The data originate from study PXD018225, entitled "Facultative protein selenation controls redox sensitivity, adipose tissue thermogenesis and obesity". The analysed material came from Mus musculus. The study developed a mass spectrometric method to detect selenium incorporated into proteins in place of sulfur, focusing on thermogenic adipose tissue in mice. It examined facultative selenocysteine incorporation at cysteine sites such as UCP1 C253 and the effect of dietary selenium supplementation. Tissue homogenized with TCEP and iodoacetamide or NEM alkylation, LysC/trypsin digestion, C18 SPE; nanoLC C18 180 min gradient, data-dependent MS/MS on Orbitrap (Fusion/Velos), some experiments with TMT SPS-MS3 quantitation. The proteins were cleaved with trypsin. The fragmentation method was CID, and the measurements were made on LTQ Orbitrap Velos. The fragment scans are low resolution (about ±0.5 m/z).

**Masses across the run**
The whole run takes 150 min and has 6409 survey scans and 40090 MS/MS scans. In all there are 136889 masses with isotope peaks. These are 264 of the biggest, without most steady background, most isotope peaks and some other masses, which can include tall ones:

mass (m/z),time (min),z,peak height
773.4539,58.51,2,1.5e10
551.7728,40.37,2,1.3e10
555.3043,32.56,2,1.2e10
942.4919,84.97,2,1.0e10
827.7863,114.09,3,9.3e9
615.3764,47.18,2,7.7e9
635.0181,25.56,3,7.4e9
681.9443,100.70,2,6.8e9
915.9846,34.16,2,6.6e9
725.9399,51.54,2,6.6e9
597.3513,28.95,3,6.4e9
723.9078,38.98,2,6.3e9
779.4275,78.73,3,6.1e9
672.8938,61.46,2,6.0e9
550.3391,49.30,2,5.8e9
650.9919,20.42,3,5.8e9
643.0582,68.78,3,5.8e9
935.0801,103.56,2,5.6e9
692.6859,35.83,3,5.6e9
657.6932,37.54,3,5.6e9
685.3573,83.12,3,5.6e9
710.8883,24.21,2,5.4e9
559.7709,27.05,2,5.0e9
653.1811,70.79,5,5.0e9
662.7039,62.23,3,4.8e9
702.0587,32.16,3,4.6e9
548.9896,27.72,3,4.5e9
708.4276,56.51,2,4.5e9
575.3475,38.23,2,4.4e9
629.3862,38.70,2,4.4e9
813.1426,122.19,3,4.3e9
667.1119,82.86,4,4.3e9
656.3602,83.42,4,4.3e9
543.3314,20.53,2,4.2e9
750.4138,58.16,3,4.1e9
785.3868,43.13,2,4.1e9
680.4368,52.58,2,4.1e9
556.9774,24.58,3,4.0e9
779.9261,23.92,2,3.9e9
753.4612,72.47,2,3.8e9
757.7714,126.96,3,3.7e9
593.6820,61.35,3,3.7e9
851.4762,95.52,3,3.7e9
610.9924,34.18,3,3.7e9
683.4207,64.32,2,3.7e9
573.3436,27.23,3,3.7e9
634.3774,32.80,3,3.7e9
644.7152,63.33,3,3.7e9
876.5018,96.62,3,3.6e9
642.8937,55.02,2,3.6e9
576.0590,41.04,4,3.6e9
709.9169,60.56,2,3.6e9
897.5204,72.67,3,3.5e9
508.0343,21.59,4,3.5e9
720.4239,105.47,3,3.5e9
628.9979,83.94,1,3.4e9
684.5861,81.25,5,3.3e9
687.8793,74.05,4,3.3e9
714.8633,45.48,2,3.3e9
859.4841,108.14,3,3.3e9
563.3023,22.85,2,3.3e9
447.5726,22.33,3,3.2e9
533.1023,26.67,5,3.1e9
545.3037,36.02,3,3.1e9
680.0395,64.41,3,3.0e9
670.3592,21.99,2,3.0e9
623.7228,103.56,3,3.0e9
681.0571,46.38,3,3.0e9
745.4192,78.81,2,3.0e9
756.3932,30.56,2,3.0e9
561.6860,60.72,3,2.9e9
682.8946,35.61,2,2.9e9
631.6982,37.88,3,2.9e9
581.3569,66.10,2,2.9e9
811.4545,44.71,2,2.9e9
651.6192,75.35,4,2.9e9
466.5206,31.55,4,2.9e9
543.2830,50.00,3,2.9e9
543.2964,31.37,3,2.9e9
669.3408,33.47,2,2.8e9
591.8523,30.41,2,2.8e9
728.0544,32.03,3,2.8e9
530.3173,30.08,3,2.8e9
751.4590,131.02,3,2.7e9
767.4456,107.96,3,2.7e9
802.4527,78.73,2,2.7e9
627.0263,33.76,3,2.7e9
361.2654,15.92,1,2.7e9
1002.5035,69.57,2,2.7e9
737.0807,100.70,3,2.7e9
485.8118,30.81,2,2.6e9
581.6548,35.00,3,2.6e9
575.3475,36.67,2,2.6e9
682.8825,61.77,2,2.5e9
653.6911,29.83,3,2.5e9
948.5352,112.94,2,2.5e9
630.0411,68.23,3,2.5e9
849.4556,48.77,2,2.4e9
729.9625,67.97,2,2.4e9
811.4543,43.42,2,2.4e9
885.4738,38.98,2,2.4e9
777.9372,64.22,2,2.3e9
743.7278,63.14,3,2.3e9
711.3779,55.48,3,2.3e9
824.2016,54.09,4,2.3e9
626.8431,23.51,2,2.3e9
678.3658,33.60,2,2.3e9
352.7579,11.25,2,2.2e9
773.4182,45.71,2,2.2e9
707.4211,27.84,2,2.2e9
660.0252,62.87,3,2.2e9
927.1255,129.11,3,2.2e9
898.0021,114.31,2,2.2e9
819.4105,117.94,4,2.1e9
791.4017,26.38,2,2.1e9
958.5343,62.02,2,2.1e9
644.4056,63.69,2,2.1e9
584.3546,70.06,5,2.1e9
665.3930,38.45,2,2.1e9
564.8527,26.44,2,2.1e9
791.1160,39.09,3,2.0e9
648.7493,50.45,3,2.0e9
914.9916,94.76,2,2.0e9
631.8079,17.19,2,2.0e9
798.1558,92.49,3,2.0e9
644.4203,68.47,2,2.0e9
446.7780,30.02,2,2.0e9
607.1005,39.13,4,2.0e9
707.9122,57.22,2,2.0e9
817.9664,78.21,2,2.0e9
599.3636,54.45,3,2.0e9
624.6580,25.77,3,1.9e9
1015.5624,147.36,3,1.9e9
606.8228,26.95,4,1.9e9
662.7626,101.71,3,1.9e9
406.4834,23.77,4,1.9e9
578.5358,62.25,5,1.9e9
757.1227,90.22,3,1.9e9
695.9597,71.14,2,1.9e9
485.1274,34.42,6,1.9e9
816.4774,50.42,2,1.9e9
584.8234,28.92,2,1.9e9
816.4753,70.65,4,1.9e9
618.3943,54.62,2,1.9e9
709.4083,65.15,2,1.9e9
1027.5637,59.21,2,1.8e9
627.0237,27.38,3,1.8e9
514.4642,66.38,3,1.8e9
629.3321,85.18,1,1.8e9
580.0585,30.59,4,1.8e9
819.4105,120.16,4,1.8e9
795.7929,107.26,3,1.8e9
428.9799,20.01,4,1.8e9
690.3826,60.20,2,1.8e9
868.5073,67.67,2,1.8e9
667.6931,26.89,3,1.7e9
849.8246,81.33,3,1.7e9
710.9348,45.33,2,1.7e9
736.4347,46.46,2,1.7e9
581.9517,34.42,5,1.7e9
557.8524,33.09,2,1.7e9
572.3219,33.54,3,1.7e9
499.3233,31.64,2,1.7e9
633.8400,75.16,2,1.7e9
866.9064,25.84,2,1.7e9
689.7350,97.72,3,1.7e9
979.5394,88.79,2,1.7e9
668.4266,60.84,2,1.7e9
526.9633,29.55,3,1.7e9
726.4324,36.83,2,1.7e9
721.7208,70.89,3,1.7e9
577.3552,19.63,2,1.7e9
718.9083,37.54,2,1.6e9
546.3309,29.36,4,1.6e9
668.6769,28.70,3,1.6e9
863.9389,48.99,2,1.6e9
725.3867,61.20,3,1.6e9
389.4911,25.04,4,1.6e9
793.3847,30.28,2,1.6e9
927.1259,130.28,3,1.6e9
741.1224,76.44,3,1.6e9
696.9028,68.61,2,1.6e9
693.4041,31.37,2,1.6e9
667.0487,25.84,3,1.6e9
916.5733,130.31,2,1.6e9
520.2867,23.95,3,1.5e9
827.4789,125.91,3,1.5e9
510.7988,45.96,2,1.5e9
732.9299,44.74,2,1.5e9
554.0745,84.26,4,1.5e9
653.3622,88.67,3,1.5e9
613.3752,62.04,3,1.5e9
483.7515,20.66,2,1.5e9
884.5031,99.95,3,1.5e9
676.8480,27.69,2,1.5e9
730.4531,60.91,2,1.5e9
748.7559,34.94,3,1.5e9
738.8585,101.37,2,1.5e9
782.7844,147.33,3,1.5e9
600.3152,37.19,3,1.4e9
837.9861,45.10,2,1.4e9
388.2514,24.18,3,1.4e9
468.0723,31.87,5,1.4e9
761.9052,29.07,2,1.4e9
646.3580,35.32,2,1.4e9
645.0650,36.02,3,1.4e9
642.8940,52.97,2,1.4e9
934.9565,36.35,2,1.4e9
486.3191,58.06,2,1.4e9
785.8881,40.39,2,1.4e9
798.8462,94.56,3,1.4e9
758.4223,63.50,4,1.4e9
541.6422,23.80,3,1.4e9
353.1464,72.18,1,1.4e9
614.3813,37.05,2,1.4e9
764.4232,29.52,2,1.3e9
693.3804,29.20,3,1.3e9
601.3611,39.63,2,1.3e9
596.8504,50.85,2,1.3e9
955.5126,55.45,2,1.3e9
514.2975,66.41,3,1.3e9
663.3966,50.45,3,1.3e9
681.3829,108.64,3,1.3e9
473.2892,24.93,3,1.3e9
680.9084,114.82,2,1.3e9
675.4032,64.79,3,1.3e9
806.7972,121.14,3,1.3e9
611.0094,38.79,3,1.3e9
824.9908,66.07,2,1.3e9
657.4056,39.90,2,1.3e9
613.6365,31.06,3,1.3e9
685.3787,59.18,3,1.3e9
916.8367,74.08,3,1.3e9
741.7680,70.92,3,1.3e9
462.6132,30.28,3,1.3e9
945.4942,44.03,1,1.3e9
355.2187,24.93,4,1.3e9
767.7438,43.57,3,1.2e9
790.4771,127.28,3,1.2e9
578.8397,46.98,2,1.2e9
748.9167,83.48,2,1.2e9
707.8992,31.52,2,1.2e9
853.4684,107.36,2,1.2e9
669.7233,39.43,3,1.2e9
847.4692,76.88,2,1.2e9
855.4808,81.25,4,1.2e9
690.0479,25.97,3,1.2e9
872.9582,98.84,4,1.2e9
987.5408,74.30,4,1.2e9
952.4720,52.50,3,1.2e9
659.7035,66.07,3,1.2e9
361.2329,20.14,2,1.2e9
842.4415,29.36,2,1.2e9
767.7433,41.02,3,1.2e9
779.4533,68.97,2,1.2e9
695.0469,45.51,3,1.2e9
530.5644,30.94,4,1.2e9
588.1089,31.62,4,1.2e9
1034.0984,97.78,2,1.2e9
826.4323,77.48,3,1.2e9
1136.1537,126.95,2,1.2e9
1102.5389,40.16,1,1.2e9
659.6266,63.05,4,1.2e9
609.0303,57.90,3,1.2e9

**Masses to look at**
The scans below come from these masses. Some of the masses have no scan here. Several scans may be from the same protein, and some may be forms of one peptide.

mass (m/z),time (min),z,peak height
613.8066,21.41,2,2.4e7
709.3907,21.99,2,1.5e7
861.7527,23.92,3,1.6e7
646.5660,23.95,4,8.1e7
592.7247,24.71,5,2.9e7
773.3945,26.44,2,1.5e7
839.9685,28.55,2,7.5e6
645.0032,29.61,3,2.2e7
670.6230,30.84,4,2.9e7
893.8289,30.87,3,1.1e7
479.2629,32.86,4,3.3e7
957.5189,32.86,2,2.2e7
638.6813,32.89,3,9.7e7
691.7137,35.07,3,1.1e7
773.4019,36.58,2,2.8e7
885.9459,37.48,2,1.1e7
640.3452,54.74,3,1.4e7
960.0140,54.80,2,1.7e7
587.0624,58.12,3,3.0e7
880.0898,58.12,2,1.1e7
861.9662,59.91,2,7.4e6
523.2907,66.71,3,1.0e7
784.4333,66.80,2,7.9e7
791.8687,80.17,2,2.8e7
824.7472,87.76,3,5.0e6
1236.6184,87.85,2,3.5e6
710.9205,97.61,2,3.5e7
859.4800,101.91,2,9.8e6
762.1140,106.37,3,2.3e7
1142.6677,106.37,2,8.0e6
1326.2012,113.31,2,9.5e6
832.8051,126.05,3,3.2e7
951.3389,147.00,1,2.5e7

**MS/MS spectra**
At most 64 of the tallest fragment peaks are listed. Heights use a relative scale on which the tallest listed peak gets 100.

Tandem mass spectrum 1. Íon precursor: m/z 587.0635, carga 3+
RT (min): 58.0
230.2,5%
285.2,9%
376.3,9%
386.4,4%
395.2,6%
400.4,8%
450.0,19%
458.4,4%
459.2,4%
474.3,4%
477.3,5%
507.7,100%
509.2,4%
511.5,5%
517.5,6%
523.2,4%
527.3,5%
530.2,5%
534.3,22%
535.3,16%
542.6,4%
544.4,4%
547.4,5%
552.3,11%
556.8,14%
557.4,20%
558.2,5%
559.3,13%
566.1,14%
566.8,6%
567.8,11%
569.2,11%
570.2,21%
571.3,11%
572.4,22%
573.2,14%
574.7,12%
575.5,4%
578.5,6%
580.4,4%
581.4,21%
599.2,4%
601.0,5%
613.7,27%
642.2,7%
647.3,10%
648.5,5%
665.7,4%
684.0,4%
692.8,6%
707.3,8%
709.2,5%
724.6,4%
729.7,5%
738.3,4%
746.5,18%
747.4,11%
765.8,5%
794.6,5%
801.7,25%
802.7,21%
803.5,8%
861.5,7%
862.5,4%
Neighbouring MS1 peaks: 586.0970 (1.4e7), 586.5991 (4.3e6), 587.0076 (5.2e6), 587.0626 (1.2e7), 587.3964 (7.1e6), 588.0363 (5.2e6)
Identified fragments:
376.3  y1+ +K[+229.1629]
477.3  y2+ +T
534.3  y3+ +G
647.3  y4+ +I
746.5  y5+ +V
861.5  y6+ +D
400.4  b3++ +[+229.1629]-LK[+229.1629]V
450.0  b4++ +V
507.7  b5++ +D
556.8  b6++ +V
613.7  b7++ +I
648.5  y4+ iso1
747.4  y5+ iso1
862.5  y6+ iso1
Best hit: [+229.1629]-LK[+229.1629]VVDVIGTK[+229.1629]
Estimated confidence: high, 99%
From: cAMP-dependent protein kinase type II-beta regulatory subunit (Prkar2b, P31324)

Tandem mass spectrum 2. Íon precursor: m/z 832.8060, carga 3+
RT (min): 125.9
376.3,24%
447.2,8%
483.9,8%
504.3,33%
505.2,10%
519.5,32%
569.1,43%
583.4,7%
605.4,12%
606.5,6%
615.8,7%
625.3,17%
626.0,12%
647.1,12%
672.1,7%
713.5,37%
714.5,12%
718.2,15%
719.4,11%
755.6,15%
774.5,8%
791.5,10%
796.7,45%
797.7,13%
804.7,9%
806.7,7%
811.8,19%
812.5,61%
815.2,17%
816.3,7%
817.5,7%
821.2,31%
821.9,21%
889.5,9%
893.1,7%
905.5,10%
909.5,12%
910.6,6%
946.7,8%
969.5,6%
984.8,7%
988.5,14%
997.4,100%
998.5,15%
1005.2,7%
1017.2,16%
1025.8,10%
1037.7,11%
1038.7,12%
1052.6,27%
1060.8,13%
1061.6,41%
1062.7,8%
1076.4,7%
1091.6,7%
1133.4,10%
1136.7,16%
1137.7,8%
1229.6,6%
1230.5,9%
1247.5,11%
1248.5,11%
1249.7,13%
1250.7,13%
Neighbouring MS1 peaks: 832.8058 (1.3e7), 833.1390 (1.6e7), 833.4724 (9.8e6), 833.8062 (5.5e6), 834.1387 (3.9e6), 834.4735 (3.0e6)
Identified fragments:
376.3  y1+ +K[+229.1629]
447.2  y2+ +A
504.3  y3+ +G
605.4  y4+ +T
719.4  y5+ +N
905.5  y7+ +AD
1133.4  y8+ +C[+125.0477]
1247.5  y9+ +N
713.5  b5+
909.5  b7+ +PV
1037.7  b9+ +GA
519.5  b9++
1136.7  b10+ +V
569.1  b10++
1249.7  b11+ +I
625.3  b11++
796.7  b13++ +NC[+125.0477]
889.5  b15++ +AD
946.7  b16++ +N
997.4  b17++ +T
1229.6  y9-H2O+
1230.5  y9-NH3+
505.2  y3+ iso1
606.5  y4+ iso1
714.5  b5+ iso1
910.6  b7+ iso1
1137.7  b10+ iso1
Best hit: [+229.1629]-ISLGLPVGAVINC[+125.0477]ADNTGAK[+229.1629]
Estimated confidence: high, 99%
From: Large ribosomal subunit protein uL14 (Rpl23, P62830)

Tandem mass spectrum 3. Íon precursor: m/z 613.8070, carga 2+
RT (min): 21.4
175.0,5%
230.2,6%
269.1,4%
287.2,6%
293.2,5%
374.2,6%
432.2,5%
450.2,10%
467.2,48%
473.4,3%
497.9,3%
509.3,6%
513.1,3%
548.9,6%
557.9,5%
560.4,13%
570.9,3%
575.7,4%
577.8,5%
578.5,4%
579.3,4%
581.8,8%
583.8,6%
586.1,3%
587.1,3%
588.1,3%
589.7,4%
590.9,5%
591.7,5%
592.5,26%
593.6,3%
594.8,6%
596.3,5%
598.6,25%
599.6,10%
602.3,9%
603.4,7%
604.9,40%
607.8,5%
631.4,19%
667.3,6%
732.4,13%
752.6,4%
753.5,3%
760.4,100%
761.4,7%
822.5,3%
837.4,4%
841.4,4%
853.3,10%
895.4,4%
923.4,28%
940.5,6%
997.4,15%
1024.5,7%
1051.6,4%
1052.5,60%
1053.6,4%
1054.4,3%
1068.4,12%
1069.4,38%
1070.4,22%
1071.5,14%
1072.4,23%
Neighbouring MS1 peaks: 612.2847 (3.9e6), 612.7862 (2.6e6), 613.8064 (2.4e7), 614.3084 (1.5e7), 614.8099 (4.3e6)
Identified fragments:
175.0  y1+ +R
467.2  y3+ +YE
596.3  y4+ +E
667.3  y5+ +A
853.3  y6+ +W
940.5  y7+ +S
374.2  b2+ +[+229.1629]-GS
560.4  b3+ +W
631.4  b4+ +A
760.4  b5+ +E
923.4  b6+ +Y
1052.5  b7+ +E
450.2  y3-NH3+
732.4  a5+
895.4  a6+
1024.5  a7+
604.9  p-H2O++
761.4  b5+ iso1
1053.6  b7+ iso1
Best hit: [+229.1629]-GSWAEYER
Estimated confidence: high, 99%
From: A disintegrin and metalloproteinase with thrombospondin motifs 5 (Adamts5, Q9R001)

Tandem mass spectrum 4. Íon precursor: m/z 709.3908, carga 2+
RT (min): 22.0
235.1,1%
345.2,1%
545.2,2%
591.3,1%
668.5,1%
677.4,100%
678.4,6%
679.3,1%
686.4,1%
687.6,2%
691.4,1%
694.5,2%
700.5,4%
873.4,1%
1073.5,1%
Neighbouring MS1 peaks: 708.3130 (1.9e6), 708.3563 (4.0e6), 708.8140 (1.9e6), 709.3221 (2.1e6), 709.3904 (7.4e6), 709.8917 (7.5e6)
Identified fragments:
345.2  b1+ +[+229.1629]-D
545.2  b3+ +LS
700.5  p-H2O++
Best hit: [+229.1629]-DLSPQQM[+15.9949]VVR
Estimated confidence: low, 60%
Alternative assignments: anything else [low, 40%]
From: Histidine--tRNA ligase, mitochondrial (Hars2, Q99KK9), if the peptide is right

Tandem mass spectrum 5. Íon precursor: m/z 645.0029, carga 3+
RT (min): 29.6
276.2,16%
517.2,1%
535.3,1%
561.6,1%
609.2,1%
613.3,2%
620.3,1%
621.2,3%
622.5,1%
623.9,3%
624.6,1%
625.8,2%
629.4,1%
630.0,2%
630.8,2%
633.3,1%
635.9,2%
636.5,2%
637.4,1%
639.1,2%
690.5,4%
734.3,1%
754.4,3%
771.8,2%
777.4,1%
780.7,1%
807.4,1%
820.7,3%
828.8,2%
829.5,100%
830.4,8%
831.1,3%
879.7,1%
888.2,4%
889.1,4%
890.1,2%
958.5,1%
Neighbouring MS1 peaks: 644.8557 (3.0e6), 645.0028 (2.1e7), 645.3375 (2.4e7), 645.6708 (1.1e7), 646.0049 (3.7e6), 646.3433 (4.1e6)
Identified fragments:
276.2  y2+ +TR
690.5  b7++
771.8  b8++ +Y
829.5  b9++ +D
639.1  p-H2O+++
Best hit: [+229.1629]-NFSWK[+229.1629]EEYDTR
Estimated confidence: fairly high, 95%
From: DnaJ homolog subfamily C member 21 (Dnajc21, E9Q8D0)

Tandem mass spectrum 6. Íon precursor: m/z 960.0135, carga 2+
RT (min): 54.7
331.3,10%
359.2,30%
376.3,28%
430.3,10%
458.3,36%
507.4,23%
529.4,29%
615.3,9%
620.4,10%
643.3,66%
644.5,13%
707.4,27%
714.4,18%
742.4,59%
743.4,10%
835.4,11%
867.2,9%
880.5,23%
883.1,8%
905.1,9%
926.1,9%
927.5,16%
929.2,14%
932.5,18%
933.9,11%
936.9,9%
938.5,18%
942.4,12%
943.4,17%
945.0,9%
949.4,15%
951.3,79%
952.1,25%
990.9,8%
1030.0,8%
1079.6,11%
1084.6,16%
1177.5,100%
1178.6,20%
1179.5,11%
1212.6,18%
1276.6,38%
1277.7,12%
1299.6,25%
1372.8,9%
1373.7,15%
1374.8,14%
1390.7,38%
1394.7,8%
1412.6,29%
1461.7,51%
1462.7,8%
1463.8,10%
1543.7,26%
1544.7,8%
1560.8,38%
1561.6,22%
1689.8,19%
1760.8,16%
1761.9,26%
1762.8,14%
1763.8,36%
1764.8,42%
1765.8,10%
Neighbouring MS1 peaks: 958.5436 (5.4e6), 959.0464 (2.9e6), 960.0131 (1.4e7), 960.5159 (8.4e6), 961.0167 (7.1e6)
Identified fragments:
376.3  y1+ +K[+229.1629]
507.4  y2+ +M
620.4  y3+ +L
707.4  y4+ +S
835.4  y5+ +Q
949.4  y6+ +N
1177.5  y7+ +C[+125.0477]
1276.6  y8+ +V
1390.7  y9+ +N
1461.7  y10+ +A
1560.8  y11+ +V
359.2  b1+ +[+229.1629]-E
458.3  b2+ +V
529.4  b3+ +A
643.3  b4+ +N
742.4  b5+ +V
1084.6  b7+ +C[+125.0477]N
1212.6  b8+ +Q
1299.6  b9+ +S
1412.6  b10+ +L
1543.7  b11+ +M
932.5  y6-NH3+
1373.7  y9-NH3+
1394.7  b10-H2O+
331.3  a1+
430.3  a2+
615.3  a4+
714.4  a5+
951.3  p-H2O++
644.5  b4+ iso1
743.4  b5+ iso1
1178.6  y7+ iso1
1277.7  y8+ iso1
1374.8  y9-NH3+ iso1
1462.7  y10+ iso1
1544.7  b11+ iso1
1561.6  y11+ iso1
Best hit: [+229.1629]-EVANVC[+125.0477]NQSLMK[+229.1629]
Estimated confidence: high, 99%
From: Protein VAC14 homolog (Vac14, Q80WQ2)

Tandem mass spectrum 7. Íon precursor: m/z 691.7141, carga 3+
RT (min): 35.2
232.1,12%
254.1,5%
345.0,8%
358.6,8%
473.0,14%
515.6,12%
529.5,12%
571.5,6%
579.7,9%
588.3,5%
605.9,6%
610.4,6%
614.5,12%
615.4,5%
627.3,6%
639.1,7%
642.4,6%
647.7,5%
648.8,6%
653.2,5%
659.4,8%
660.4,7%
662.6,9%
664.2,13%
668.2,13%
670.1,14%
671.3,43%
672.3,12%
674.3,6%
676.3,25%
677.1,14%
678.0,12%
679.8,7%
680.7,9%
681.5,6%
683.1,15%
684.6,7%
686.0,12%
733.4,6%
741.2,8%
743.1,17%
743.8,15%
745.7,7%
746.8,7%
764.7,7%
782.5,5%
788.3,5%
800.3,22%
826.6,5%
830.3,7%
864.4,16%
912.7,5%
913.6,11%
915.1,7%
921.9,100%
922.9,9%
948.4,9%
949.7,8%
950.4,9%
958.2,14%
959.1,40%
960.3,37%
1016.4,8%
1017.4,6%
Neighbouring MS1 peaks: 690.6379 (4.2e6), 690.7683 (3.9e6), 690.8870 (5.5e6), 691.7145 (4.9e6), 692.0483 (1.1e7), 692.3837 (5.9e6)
Identified fragments:
232.1  y2+ +GR
588.3  y5+ +LQD
1016.4  y8+ +TC[+125.0477]V
473.0  b6++
529.5  b7++ +I
579.7  b8++ +T
800.3  b11++ +C[+125.0477]VL
864.4  b12++ +Q
921.9  b13++ +D
950.4  b14++ +G
743.8  y14++ or b10++
686.0  p-H2O+++
1017.4  y8+ iso1
Best hit: [+229.1629]-K[+229.1629]EGGGGITC[+125.0477]VLQDGR
Estimated confidence: high, 99%
From: Oxygen-dependent coproporphyrinogen-III oxidase, mitochondrial (Cpox, P36552)

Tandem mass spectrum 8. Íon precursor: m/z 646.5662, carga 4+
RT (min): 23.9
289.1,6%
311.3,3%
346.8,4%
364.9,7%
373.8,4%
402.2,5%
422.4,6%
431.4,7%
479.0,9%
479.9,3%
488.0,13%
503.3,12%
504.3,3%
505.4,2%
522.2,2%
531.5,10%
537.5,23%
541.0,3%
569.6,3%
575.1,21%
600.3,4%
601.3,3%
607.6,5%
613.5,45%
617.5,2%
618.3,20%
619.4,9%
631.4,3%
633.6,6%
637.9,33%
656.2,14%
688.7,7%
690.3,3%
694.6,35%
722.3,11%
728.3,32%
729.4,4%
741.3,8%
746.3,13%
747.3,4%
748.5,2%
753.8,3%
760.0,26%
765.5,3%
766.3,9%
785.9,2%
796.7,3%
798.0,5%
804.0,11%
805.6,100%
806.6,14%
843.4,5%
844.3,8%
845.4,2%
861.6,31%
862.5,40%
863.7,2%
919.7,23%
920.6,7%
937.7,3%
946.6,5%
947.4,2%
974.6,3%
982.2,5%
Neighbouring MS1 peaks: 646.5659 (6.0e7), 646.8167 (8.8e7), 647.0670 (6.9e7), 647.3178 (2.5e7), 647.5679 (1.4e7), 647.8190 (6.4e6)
Identified fragments:
289.1  y2+ +NR
402.2  y3+ +I
503.3  y4+ +T
618.3  y5+ +D
746.3  y6+ +Q
861.6  y7+ +D
488.0  y8++ +I
946.6  y16++
982.2  y17++ +A
741.3  b11++
805.6  b12++ +E
919.7  b14++ +ID
600.3  y5-H2O+
843.4  y7-H2O+
844.3  y7-NH3+
504.3  y4+ iso1
619.4  y5+ iso1
747.3  y6+ iso1
845.4  y7-NH3+ iso1
Best hit: [+229.1629]-NNYATMRPDSTEIDQDTINR
Estimated confidence: high, 99%
From: Collagen alpha-2(VI) chain (Col6a2, Q02788)

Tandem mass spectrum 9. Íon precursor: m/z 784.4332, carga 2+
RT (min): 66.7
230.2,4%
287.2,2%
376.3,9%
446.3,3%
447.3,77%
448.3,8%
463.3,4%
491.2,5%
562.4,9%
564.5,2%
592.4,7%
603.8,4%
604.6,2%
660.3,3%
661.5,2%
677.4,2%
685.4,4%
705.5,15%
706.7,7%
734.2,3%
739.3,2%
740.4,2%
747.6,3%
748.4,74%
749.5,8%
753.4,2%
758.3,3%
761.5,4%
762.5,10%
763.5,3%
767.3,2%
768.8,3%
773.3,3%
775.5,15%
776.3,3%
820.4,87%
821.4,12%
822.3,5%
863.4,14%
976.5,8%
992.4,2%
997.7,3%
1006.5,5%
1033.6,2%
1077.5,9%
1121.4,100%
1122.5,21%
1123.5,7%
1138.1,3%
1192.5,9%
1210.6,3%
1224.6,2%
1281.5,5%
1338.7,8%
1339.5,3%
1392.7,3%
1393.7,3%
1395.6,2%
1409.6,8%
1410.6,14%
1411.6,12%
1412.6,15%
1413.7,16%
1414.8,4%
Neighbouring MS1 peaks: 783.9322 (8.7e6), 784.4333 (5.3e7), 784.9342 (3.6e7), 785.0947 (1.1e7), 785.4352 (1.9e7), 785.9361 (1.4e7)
Identified fragments:
376.3  y1+ +K[+229.1629]
447.3  y2+ +A
562.4  y3+ +D
748.4  y4+ +W
863.4  y5+ +D
976.5  y6+ +L
1077.5  y7+ +T
1224.6  y8+ +F
1281.5  y9+ +G
287.2  b1+ +[+229.1629]-G
491.2  b3+ +GF
592.4  b4+ +T
705.5  b5+ +L
820.4  b6+ +D
1006.5  b7+ +W
1121.4  b8+ +D
1192.5  b9+ +A
463.3  a3+
677.4  a5+
775.5  p-H2O++
448.3  y2+ iso1
749.5  y4+ iso1
821.4  b6+ iso1
1122.5  b8+ iso1
Best hit: [+229.1629]-GGFTLDWDAK[+229.1629]
Estimated confidence: high, 99%
From: FAD-dependent oxidoreductase domain-containing protein 1 (Foxred1, Q3TQB2)

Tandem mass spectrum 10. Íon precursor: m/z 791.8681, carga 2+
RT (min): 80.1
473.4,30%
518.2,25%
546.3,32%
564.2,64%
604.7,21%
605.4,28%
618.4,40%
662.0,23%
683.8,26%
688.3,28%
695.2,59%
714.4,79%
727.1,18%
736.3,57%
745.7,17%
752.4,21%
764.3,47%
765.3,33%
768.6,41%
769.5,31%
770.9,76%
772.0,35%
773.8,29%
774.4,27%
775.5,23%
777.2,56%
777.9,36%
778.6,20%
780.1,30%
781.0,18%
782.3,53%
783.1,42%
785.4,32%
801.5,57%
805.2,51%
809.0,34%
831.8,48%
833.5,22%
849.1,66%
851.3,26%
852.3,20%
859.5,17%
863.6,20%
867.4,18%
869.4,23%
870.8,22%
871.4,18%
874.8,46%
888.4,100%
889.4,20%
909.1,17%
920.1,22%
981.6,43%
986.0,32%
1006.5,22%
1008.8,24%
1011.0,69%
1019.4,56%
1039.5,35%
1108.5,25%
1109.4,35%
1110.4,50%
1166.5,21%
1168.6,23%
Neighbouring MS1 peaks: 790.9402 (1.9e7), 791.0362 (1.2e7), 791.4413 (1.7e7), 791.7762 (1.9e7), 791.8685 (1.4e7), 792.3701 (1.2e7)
Identified fragments:
518.2  y4+
714.4  y6+ +PV
801.5  y7+ +S
888.4  y8+ +S
1019.4  y9+ +M
564.2  b4+
695.2  b5+ +M
782.3  b6+ +S
869.4  b7+ +S
871.4  y8-NH3+
764.3  b6-H2O+
851.3  b7-H2O+
1166.5  b10+ or y10+
889.4  y8+ iso1
Best hit: C[+125.0477]STFMSSPVTELR
Estimated confidence: high, 99%
From: Oxygen-dependent coproporphyrinogen-III oxidase, mitochondrial (Cpox, P36552)

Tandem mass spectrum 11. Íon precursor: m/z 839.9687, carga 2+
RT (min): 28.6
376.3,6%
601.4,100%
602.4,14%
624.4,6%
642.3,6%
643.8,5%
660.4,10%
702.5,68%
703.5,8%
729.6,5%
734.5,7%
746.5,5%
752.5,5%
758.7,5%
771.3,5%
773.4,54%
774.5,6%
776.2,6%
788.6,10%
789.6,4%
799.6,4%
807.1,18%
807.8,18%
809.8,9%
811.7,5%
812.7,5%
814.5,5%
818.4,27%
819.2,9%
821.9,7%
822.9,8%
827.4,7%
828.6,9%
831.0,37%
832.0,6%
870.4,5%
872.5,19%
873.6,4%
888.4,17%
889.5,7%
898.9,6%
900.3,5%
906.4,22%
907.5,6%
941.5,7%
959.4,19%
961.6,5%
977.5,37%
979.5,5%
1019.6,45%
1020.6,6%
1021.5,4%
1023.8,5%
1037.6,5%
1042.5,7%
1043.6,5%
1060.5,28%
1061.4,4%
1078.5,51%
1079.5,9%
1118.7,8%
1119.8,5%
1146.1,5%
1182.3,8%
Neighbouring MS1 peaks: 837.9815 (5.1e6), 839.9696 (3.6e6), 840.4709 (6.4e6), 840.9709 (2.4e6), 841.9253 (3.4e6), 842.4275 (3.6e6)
Identified fragments:
376.3  y1+ +K[+229.1629]
601.4  y3+ +PQ
702.5  y4+ +T
773.4  y5+ +A
872.5  y6+ +V
1019.6  y7+ +F
1118.7  y8+ +V
660.4  b6+
906.4  b8+ +FV
977.5  b9+ +A
1078.5  b10+ +T
642.3  b6-H2O+
888.4  b8-H2O+
959.4  b9-H2O+
1060.5  b10-H2O+
831.0  p-H2O++
602.4  y3+ iso1
703.5  y4+ iso1
774.5  y5+ iso1
873.6  y6+ iso1
907.5  b8+ iso1
1020.6  y7+ iso1
1079.5  b10+ iso1
1119.8  y8+ iso1
Best hit: TTETQVFVATPQK[+229.1629]
Estimated confidence: high, 99%
From: Histidine--tRNA ligase, mitochondrial (Hars2, Q99KK9)

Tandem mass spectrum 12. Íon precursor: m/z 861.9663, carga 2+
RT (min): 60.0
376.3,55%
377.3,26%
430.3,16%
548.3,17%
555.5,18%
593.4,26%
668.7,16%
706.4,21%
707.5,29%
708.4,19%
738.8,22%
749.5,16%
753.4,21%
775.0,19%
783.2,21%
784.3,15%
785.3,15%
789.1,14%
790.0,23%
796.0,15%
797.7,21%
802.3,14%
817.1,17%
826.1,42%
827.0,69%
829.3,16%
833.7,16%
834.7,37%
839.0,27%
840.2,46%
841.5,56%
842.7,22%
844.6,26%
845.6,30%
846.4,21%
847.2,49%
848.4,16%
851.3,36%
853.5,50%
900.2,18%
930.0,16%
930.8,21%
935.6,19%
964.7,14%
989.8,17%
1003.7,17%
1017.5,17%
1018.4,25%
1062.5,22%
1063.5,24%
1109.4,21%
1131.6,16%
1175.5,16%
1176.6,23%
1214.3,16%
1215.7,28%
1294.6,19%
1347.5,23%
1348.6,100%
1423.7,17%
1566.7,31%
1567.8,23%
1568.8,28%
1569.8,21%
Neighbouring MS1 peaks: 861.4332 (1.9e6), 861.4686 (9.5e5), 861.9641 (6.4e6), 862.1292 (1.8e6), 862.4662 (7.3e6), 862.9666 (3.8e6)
Identified fragments:
376.3  y1+ +K[+229.1629]
548.3  y3+ +GD
1017.5  y6+ +C[+125.0477]QI
430.3  b2+ +[+229.1629]-AE
593.4  b3+ +Y
706.4  b4+ +L
1062.5  b6+ +C[+125.0477]Q
1175.5  b7+ +I
1347.5  b9+ +GD
1215.7  b8-NH3+
Best hit: [+229.1629]-AEYLC[+125.0477]QIGDK[+229.1629]
Estimated confidence: fairly high, 90%
From: 26S proteasome non-ATPase regulatory subunit 6 (Psmd6, Q99JI4)

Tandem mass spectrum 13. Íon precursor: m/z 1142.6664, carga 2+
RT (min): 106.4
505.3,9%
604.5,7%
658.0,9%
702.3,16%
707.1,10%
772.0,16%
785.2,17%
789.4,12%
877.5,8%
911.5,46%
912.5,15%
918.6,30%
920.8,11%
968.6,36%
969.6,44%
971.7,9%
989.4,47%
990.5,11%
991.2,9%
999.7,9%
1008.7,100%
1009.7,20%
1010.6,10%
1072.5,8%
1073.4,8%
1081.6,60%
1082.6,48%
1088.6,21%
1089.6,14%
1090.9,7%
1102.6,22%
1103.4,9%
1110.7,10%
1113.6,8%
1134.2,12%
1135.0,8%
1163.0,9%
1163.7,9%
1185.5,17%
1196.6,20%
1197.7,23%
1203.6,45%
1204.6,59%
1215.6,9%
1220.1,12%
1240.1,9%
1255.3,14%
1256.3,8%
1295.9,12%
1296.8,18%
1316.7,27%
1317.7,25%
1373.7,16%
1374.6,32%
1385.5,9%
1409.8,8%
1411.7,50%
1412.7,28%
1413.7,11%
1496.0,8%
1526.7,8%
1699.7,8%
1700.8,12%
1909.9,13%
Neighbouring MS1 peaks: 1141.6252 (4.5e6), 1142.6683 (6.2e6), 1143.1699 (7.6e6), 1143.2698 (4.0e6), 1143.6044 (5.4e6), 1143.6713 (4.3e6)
Identified fragments:
505.3  y2+ +EK[+229.1629]
604.5  y3+ +V
911.5  y6+ +PPL
968.6  y7+ +G
1081.6  y8+ +L
1196.6  y9+ +D
1295.9  y10+ +V
1496.0  y12+ +SL
920.8  y16++
702.3  b5+
789.4  b6+ +S
989.4  b8+ +SL
1088.6  b9+ +V
1203.6  b10+ +D
1316.7  b11+ +L
1373.7  b12+ +G
1185.5  b10-H2O+
912.5  y6+ iso1
990.5  b8+ iso1
1082.6  y8+ iso1
1089.6  b9+ iso1
1317.7  b11+ iso1
Best hit: [+229.1629]-NTSGLSSLVDLGPPLVEK[+229.1629]
Estimated confidence: high, 99%
From: Uncharacterized protein (Etl4, Q3TYN4)

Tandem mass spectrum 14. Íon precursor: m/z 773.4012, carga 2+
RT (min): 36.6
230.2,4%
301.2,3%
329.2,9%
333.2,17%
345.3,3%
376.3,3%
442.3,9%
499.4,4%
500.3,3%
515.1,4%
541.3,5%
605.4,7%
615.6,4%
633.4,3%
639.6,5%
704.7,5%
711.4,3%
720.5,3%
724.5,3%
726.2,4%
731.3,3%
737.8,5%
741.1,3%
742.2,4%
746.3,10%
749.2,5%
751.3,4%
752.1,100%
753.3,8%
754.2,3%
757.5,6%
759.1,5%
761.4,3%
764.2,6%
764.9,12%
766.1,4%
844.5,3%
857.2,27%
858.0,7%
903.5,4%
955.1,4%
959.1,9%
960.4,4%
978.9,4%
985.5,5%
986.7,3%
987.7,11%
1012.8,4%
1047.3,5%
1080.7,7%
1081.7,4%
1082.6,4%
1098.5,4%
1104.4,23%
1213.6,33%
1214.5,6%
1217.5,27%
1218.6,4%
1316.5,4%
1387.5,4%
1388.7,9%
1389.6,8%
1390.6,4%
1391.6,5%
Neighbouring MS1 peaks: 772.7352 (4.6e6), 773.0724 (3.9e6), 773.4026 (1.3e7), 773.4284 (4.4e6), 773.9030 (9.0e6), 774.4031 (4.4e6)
Identified fragments:
333.2  y3+ +SAR
903.5  y7+
960.4  y8+ +G
1104.4  y10+ +GS
1217.5  y11+ +I
329.2  b1+ +[+229.1629]-V
442.3  b2+ +I
499.4  b3+ +G
985.5  b7+
1098.5  b8+ +L
1213.6  b9+ +D
301.2  a1+
1214.5  b9+ iso1
1218.6  y11+ iso1
Best hit: [+229.1629]-VIGSGC[+125.0477]NLDSAR
Estimated confidence: high, 99%
From: L-lactate dehydrogenase A chain (Ldha, P06151) (or a close relative)

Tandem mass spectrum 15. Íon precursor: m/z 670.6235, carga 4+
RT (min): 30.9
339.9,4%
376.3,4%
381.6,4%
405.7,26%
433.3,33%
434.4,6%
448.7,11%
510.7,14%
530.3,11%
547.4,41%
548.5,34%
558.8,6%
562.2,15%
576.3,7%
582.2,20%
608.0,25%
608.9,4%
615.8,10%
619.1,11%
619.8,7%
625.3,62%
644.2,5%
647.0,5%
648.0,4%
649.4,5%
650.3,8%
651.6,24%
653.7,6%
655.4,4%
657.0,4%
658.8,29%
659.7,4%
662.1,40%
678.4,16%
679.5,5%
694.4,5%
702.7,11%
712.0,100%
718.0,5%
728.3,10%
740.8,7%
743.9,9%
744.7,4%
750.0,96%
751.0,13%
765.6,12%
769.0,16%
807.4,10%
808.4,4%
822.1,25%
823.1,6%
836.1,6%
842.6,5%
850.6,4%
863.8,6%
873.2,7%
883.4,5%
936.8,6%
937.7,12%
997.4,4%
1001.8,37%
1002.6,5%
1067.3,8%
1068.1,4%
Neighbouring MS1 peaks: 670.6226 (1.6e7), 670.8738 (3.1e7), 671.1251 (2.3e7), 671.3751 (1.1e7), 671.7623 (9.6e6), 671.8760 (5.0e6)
Identified fragments:
376.3  y1+ +K[+229.1629]
433.3  y2+ +G
547.4  y3+ +N
678.4  y4+ +M
807.4  y5+ +E
608.0  b7++
822.1  b11++
582.2  b12+++ +T
1001.8  b14++ +EE
1067.3  b15++ +M
712.0  b15+++
750.0  b16+++ +N
769.0  b17+++ +G
530.3  y3-NH3+
625.3  y9++ or b13+++
765.6  b10++ or y17+++
434.4  y2+ iso1
679.5  y4+ iso1
808.4  y5+ iso1
Best hit: [+229.1629]-RAEVGK[+229.1629]DESVITEEMNGK[+229.1629]
Estimated confidence: high, 99%
From: Band 4.1-like protein 2 (Epb41l2, O70318)

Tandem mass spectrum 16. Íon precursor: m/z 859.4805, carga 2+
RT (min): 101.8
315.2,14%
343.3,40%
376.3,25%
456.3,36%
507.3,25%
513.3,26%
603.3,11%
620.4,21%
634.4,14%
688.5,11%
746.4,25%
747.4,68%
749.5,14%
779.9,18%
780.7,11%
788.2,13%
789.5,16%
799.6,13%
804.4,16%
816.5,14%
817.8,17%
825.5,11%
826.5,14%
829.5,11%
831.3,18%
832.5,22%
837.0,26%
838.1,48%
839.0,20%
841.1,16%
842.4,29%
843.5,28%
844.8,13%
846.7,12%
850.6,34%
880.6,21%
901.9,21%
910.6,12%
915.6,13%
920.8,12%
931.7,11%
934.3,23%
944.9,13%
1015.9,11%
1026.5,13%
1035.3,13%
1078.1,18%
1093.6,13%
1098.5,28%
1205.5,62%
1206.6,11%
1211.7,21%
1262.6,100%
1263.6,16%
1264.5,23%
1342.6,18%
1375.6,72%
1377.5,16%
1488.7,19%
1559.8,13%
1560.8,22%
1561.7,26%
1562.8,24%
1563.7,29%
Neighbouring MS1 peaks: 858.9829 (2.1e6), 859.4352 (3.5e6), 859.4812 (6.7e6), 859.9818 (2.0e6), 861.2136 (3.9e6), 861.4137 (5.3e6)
Identified fragments:
376.3  y1+ +K[+229.1629]
507.3  y2+ +M
620.4  y3+ +I
749.5  y4+ +E
880.6  y5+ +M
1205.5  y7+ +PC[+125.0477]
1262.6  y8+ +G
1375.6  y9+ +L
688.5  y9++
343.3  b1+ +[+229.1629]-L
456.3  b2+ +L
513.3  b3+ +G
1098.5  b7+
1211.7  b8+ +I
1342.6  b9+ +M
315.2  a1+
603.3  y3-NH3+ or y7++
850.6  p-H2O++
1206.6  y7+ iso1
1263.6  y8+ iso1
Best hit: [+229.1629]-LLGPC[+125.0477]MEIMK[+229.1629]
Estimated confidence: high, 99%
From: cAMP-dependent protein kinase type II-beta regulatory subunit (Prkar2b, P31324)

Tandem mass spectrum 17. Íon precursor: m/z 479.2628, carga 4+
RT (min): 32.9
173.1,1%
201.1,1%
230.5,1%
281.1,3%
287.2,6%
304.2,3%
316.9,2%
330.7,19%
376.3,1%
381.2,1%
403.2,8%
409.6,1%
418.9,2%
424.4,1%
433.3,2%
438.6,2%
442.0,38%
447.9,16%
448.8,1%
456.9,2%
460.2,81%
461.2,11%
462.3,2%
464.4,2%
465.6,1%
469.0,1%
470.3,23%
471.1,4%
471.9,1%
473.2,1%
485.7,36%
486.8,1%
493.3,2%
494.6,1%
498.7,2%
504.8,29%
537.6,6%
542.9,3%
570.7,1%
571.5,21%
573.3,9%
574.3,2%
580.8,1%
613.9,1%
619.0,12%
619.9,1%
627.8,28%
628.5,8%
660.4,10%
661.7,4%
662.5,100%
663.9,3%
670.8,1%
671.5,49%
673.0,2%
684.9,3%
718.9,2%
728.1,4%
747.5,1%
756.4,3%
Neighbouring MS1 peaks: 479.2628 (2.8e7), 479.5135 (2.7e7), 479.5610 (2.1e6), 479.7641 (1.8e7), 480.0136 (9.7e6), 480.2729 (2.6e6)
Identified fragments:
304.2  y2+ +ER
403.2  y3+ +V
460.2  y4+ +G
573.3  y5+ +I
281.1  b3++ +[+229.1629]-GHH
542.9  b7++
571.5  b8++ +G
671.5  b10++ +LS
447.9  b10+++
728.1  b11++ +I
485.7  b11+++
504.8  b12+++ +G
662.5  b10-H2O++
330.7  b4++ or y6++
619.0  b9-H2O++ or y11-H2O++
627.8  y11++ or b9++
660.4  y6+ or b4+
461.2  y4+ iso1
574.3  y5+ iso1
Best hit: [+229.1629]-GHHVPC[+125.0477]VGLSIGVER
Estimated confidence: high, 99%
From: Histidine--tRNA ligase, mitochondrial (Hars2, Q99KK9)

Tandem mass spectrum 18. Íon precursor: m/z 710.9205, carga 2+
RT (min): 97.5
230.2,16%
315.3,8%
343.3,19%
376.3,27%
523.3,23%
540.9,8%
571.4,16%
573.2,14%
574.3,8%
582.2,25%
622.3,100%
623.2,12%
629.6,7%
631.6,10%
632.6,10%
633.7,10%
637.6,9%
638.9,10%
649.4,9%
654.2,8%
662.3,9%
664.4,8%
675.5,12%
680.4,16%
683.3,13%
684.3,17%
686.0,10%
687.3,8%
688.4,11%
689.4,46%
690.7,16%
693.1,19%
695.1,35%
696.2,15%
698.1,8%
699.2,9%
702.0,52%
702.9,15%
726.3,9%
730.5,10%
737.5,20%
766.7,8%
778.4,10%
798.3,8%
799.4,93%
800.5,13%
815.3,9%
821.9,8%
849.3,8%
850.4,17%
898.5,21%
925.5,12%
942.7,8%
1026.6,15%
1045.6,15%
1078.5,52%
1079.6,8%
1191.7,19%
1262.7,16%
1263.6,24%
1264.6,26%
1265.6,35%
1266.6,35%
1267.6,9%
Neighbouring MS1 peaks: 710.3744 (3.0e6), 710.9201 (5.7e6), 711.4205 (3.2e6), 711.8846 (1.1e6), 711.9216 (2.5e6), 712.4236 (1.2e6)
Identified fragments:
376.3  y1+ +K[+229.1629]
523.3  y2+ +F
622.3  y3+ +V
737.5  y4+ +D
850.4  y5+ +L
1078.5  y6+ +C[+125.0477]
343.3  b1+ +[+229.1629]-L
571.4  b2+ +C[+125.0477]
684.3  b3+ +L
799.4  b4+ +D
898.5  b5+ +V
1045.6  b6+ +F
315.3  a1+
702.0  p-H2O++
623.2  y3+ iso1
800.5  b4+ iso1
1079.6  y6+ iso1
Best hit: [+229.1629]-LC[+125.0477]LDVFK[+229.1629]
Estimated confidence: high, 99%
From: Pentatricopeptide repeat-containing protein 1, mitochondrial (Ptcd1, Q8C2E4)

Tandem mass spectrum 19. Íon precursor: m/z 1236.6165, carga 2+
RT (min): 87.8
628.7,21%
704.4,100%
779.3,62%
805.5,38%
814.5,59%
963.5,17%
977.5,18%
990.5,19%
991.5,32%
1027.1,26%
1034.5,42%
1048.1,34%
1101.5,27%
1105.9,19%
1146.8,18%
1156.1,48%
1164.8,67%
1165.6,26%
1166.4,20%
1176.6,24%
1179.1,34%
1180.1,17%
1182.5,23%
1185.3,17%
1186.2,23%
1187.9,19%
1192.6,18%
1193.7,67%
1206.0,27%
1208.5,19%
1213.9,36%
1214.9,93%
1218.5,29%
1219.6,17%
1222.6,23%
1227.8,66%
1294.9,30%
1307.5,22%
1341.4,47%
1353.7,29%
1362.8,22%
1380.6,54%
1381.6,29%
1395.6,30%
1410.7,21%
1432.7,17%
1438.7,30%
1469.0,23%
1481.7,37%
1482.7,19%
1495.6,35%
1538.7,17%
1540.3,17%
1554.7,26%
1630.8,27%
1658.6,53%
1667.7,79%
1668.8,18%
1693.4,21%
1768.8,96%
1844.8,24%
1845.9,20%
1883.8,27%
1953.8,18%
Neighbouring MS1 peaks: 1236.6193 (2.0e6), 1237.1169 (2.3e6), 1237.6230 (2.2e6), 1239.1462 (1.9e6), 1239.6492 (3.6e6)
Identified fragments:
814.5  y8+
977.5  y9+ +Y
1034.5  y10+ +G
1165.6  y11+ +M
1380.6  y13+ +SQ
1481.7  y14+ +T
1667.7  y15+ +W
1768.8  y16+ +T
1883.8  y17+ +D
704.4  b4+
805.5  b5+ +T
991.5  b6+ +W
1307.5  b9+ +TSQ
1438.7  b10+ +M
1495.6  b11+ +G
1658.6  b12+ +Y
1953.8  b15+ +PVV
963.5  a6+
1227.8  p-H2O++
1166.4  y11+ iso1
1381.6  y13+ iso1
1482.7  y14+ iso1
1668.8  y15+ iso1
Best hit: [+229.1629]-EVMDTWTSQMGYPVVTVSGR
Estimated confidence: high, 99%
From: Glutamyl aminopeptidase (Enpep, P16406)

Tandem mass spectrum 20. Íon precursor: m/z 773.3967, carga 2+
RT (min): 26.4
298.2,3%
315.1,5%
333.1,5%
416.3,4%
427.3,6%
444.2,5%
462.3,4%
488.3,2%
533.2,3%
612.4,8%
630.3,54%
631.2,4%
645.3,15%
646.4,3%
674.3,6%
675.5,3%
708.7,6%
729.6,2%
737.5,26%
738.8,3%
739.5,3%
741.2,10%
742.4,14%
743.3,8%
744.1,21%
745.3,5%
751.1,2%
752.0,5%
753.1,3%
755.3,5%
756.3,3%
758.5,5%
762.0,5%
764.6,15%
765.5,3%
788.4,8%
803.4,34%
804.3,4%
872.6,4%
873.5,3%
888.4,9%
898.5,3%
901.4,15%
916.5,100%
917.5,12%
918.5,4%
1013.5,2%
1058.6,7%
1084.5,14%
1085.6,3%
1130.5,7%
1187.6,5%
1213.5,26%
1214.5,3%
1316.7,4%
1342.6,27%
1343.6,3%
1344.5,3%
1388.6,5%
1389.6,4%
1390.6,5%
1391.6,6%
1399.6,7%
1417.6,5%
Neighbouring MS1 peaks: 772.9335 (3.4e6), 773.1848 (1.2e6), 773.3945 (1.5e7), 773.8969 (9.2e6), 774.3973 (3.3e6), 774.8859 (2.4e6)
Identified fragments:
645.3  y6+
758.5  y7+ +I
872.6  y8+ +N
1058.6  y9+ +W
1187.6  y10+ +E
488.3  b2+ +[+229.1629]-EE
674.3  b3+ +W
788.4  b4+ +N
901.4  b5+ +I
1085.6  b7+ +PS
444.2  y4-NH3+
764.6  p-H2O++
675.5  b3+ iso1
Best hit: [+229.1629]-EEWNIPSGQTR
Estimated confidence: low, 60%
Alternative assignments: anything else [low, 40%]
From: ATPase family, AAA domain containing 2B (Atad2b, E9Q166), if the peptide is right

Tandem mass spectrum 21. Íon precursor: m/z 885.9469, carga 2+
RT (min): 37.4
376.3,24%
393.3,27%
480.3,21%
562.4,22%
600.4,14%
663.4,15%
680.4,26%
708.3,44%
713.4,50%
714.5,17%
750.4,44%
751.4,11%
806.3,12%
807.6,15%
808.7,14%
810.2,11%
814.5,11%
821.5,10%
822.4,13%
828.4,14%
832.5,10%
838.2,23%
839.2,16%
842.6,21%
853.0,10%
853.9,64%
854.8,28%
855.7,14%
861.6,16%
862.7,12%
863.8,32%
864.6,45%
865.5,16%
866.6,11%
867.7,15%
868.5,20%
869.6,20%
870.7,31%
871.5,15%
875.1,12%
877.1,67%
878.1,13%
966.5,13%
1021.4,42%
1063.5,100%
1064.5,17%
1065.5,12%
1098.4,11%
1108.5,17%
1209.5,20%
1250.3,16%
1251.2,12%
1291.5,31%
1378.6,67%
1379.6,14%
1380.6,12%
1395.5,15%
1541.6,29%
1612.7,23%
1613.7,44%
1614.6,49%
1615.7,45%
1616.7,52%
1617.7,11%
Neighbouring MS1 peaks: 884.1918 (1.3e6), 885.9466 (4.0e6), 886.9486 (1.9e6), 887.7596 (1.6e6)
Identified fragments:
376.3  y1+ +K[+229.1629]
562.4  y2+ +W
663.4  y3+ +T
750.4  y4+ +S
966.5  y6+ +SE
1063.5  y7+ +P
1291.5  y8+ +C[+125.0477]
1378.6  y9+ +S
393.3  b1+ +[+229.1629]-Y
480.3  b2+ +S
708.3  b3+ +C[+125.0477]
1021.4  b6+ +PSE
1108.5  b7+ +S
1209.5  b8+ +T
1395.5  b9+ +W
680.4  a3+
877.1  p-H2O++
751.4  y4+ iso1
1064.5  y7+ iso1
1379.6  y9+ iso1
Best hit: [+229.1629]-YSC[+125.0477]PSESTWK[+229.1629]
Estimated confidence: high, 99%
From: Protein MON2 homolog (Mon2, Q80TL7)

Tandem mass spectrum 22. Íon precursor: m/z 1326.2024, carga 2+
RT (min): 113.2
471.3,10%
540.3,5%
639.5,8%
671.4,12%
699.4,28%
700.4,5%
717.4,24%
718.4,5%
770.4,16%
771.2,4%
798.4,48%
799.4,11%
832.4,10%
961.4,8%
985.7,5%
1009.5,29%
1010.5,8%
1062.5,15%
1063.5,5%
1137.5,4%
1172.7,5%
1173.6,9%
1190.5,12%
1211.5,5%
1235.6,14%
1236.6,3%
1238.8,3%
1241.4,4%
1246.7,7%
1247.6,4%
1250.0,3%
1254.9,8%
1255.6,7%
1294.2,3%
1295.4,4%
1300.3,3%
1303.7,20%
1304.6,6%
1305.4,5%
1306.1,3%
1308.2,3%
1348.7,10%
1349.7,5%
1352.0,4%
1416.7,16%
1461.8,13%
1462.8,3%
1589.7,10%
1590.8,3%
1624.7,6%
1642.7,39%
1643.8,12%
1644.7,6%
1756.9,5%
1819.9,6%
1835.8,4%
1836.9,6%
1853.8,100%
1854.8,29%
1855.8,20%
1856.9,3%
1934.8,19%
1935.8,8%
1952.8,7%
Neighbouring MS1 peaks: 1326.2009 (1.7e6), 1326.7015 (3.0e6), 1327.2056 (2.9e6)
Identified fragments:
717.4  y3+ +C[+125.0477]LK[+229.1629]
832.4  y4+ +D
961.4  y5+ +E
1062.5  y6+ +T
1190.5  y7+ +Q
1303.7  y8+ +L
1416.7  y9+ +L
1642.7  y11+ +PE
1756.9  y12+ +N
1853.8  y13+ +P
1952.8  y14+ +V
471.3  b2+ +[+229.1629]-LQ
798.4  b4+ +C[+125.0477]V
1009.5  b6+ +PN
1235.6  b8+ +PE
1348.7  b9+ +L
1461.8  b10+ +L
1589.7  b11+ +Q
1819.9  b13+ +TE
1172.7  y7-H2O+
1173.6  y7-NH3+
1836.9  y13-NH3+
671.4  a3+
770.4  a4+
699.4  b3+ or y3-H2O+
718.4  y3+ iso1
799.4  b4+ iso1
1010.5  b6+ iso1
1063.5  y6+ iso1
1236.6  b8+ iso1
1304.6  y8+ iso1
1349.7  b9+ iso1
1462.8  b10+ iso1
1590.8  b11+ iso1
1643.8  y11+ iso1
1854.8  y13+ iso1
Best hit: [+229.1629]-LQC[+125.0477]VPNPELLQTEDC[+125.0477]LK[+229.1629]
Estimated confidence: high, 99%
From: Protein VAC14 homolog (Vac14, Q80WQ2)

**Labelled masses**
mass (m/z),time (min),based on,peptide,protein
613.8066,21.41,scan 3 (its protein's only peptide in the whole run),[+229.1629]-GSWAEYER,Adamts5 (rests on one peptide)
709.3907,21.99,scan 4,[+229.1629]-DLSPQQM[+15.9949]VVR (uncertain),"Hars2, if the peptide is right"
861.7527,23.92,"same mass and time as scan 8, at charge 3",[+229.1629]-NNYATMRPDSTEIDQDTINR,Col6a2
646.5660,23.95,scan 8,[+229.1629]-NNYATMRPDSTEIDQDTINR,Col6a2
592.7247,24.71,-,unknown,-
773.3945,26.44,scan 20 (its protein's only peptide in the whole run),[+229.1629]-EEWNIPSGQTR (uncertain),"Atad2b, if the peptide is right (rests on one peptide)"
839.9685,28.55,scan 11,TTETQVFVATPQK[+229.1629],Hars2
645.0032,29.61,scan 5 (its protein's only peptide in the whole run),[+229.1629]-NFSWK[+229.1629]EEYDTR,Dnajc21 (rests on one peptide)
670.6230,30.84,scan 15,[+229.1629]-RAEVGK[+229.1629]DESVITEEMNGK[+229.1629],Epb41l2
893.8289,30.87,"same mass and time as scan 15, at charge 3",[+229.1629]-RAEVGK[+229.1629]DESVITEEMNGK[+229.1629],Epb41l2
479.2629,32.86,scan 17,[+229.1629]-GHHVPC[+125.0477]VGLSIGVER,Hars2
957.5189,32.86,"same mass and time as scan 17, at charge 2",[+229.1629]-GHHVPC[+125.0477]VGLSIGVER,Hars2
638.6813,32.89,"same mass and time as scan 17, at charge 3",[+229.1629]-GHHVPC[+125.0477]VGLSIGVER,Hars2
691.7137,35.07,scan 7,[+229.1629]-K[+229.1629]EGGGGITC[+125.0477]VLQDGR,Cpox
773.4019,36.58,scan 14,[+229.1629]-VIGSGC[+125.0477]NLDSAR,Ldha (or a close relative)
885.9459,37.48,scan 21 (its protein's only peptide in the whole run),[+229.1629]-YSC[+125.0477]PSESTWK[+229.1629],Mon2 (rests on one peptide)
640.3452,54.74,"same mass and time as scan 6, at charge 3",[+229.1629]-EVANVC[+125.0477]NQSLMK[+229.1629],Vac14
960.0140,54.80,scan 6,[+229.1629]-EVANVC[+125.0477]NQSLMK[+229.1629],Vac14
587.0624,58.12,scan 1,[+229.1629]-LK[+229.1629]VVDVIGTK[+229.1629],Prkar2b
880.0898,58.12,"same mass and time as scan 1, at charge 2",[+229.1629]-LK[+229.1629]VVDVIGTK[+229.1629],Prkar2b
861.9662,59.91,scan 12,[+229.1629]-AEYLC[+125.0477]QIGDK[+229.1629],Psmd6
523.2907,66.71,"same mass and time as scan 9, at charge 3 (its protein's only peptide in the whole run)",[+229.1629]-GGFTLDWDAK[+229.1629],Foxred1 (rests on one peptide)
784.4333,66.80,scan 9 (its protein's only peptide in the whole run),[+229.1629]-GGFTLDWDAK[+229.1629],Foxred1 (rests on one peptide)
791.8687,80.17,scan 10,C[+125.0477]STFMSSPVTELR,Cpox
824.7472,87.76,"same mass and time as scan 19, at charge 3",[+229.1629]-EVMDTWTSQMGYPVVTVSGR,Enpep
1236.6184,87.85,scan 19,[+229.1629]-EVMDTWTSQMGYPVVTVSGR,Enpep
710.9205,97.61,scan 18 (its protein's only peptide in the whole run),[+229.1629]-LC[+125.0477]LDVFK[+229.1629],Ptcd1 (rests on one peptide)
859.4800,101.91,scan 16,[+229.1629]-LLGPC[+125.0477]MEIMK[+229.1629],Prkar2b
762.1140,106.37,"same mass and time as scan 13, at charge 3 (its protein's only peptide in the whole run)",[+229.1629]-NTSGLSSLVDLGPPLVEK[+229.1629],Etl4 (rests on one peptide)
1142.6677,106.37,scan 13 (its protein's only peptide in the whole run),[+229.1629]-NTSGLSSLVDLGPPLVEK[+229.1629],Etl4 (rests on one peptide)
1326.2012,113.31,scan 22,[+229.1629]-LQC[+125.0477]VPNPELLQTEDC[+125.0477]LK[+229.1629],Vac14
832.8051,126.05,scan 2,[+229.1629]-ISLGLPVGAVINC[+125.0477]ADNTGAK[+229.1629],Rpl23
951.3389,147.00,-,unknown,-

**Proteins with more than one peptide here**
- Scans 1 and 16: 2 peptides of cAMP-dependent protein kinase type II-beta regulatory subunit (Prkar2b, P31324). These scans cover residues 284-293 and 382-391 of its 416 residues.
- Scans 6 and 22: 2 peptides of Protein VAC14 homolog (Vac14, Q80WQ2). These scans cover residues 319-330 and 717-733 of its 782 residues.
- Scans 7 and 10: 2 peptides of Oxygen-dependent coproporphyrinogen-III oxidase, mitochondrial (Cpox, P36552). These scans cover residues 116-128 and 173-187 of its 443 residues.
- Scans 11 and 17: 2 peptides of Histidine--tRNA ligase, mitochondrial (Hars2, Q99KK9). These scans cover residues 374-388 and 406-418 of its 505 residues. Scan 4 may belong here too.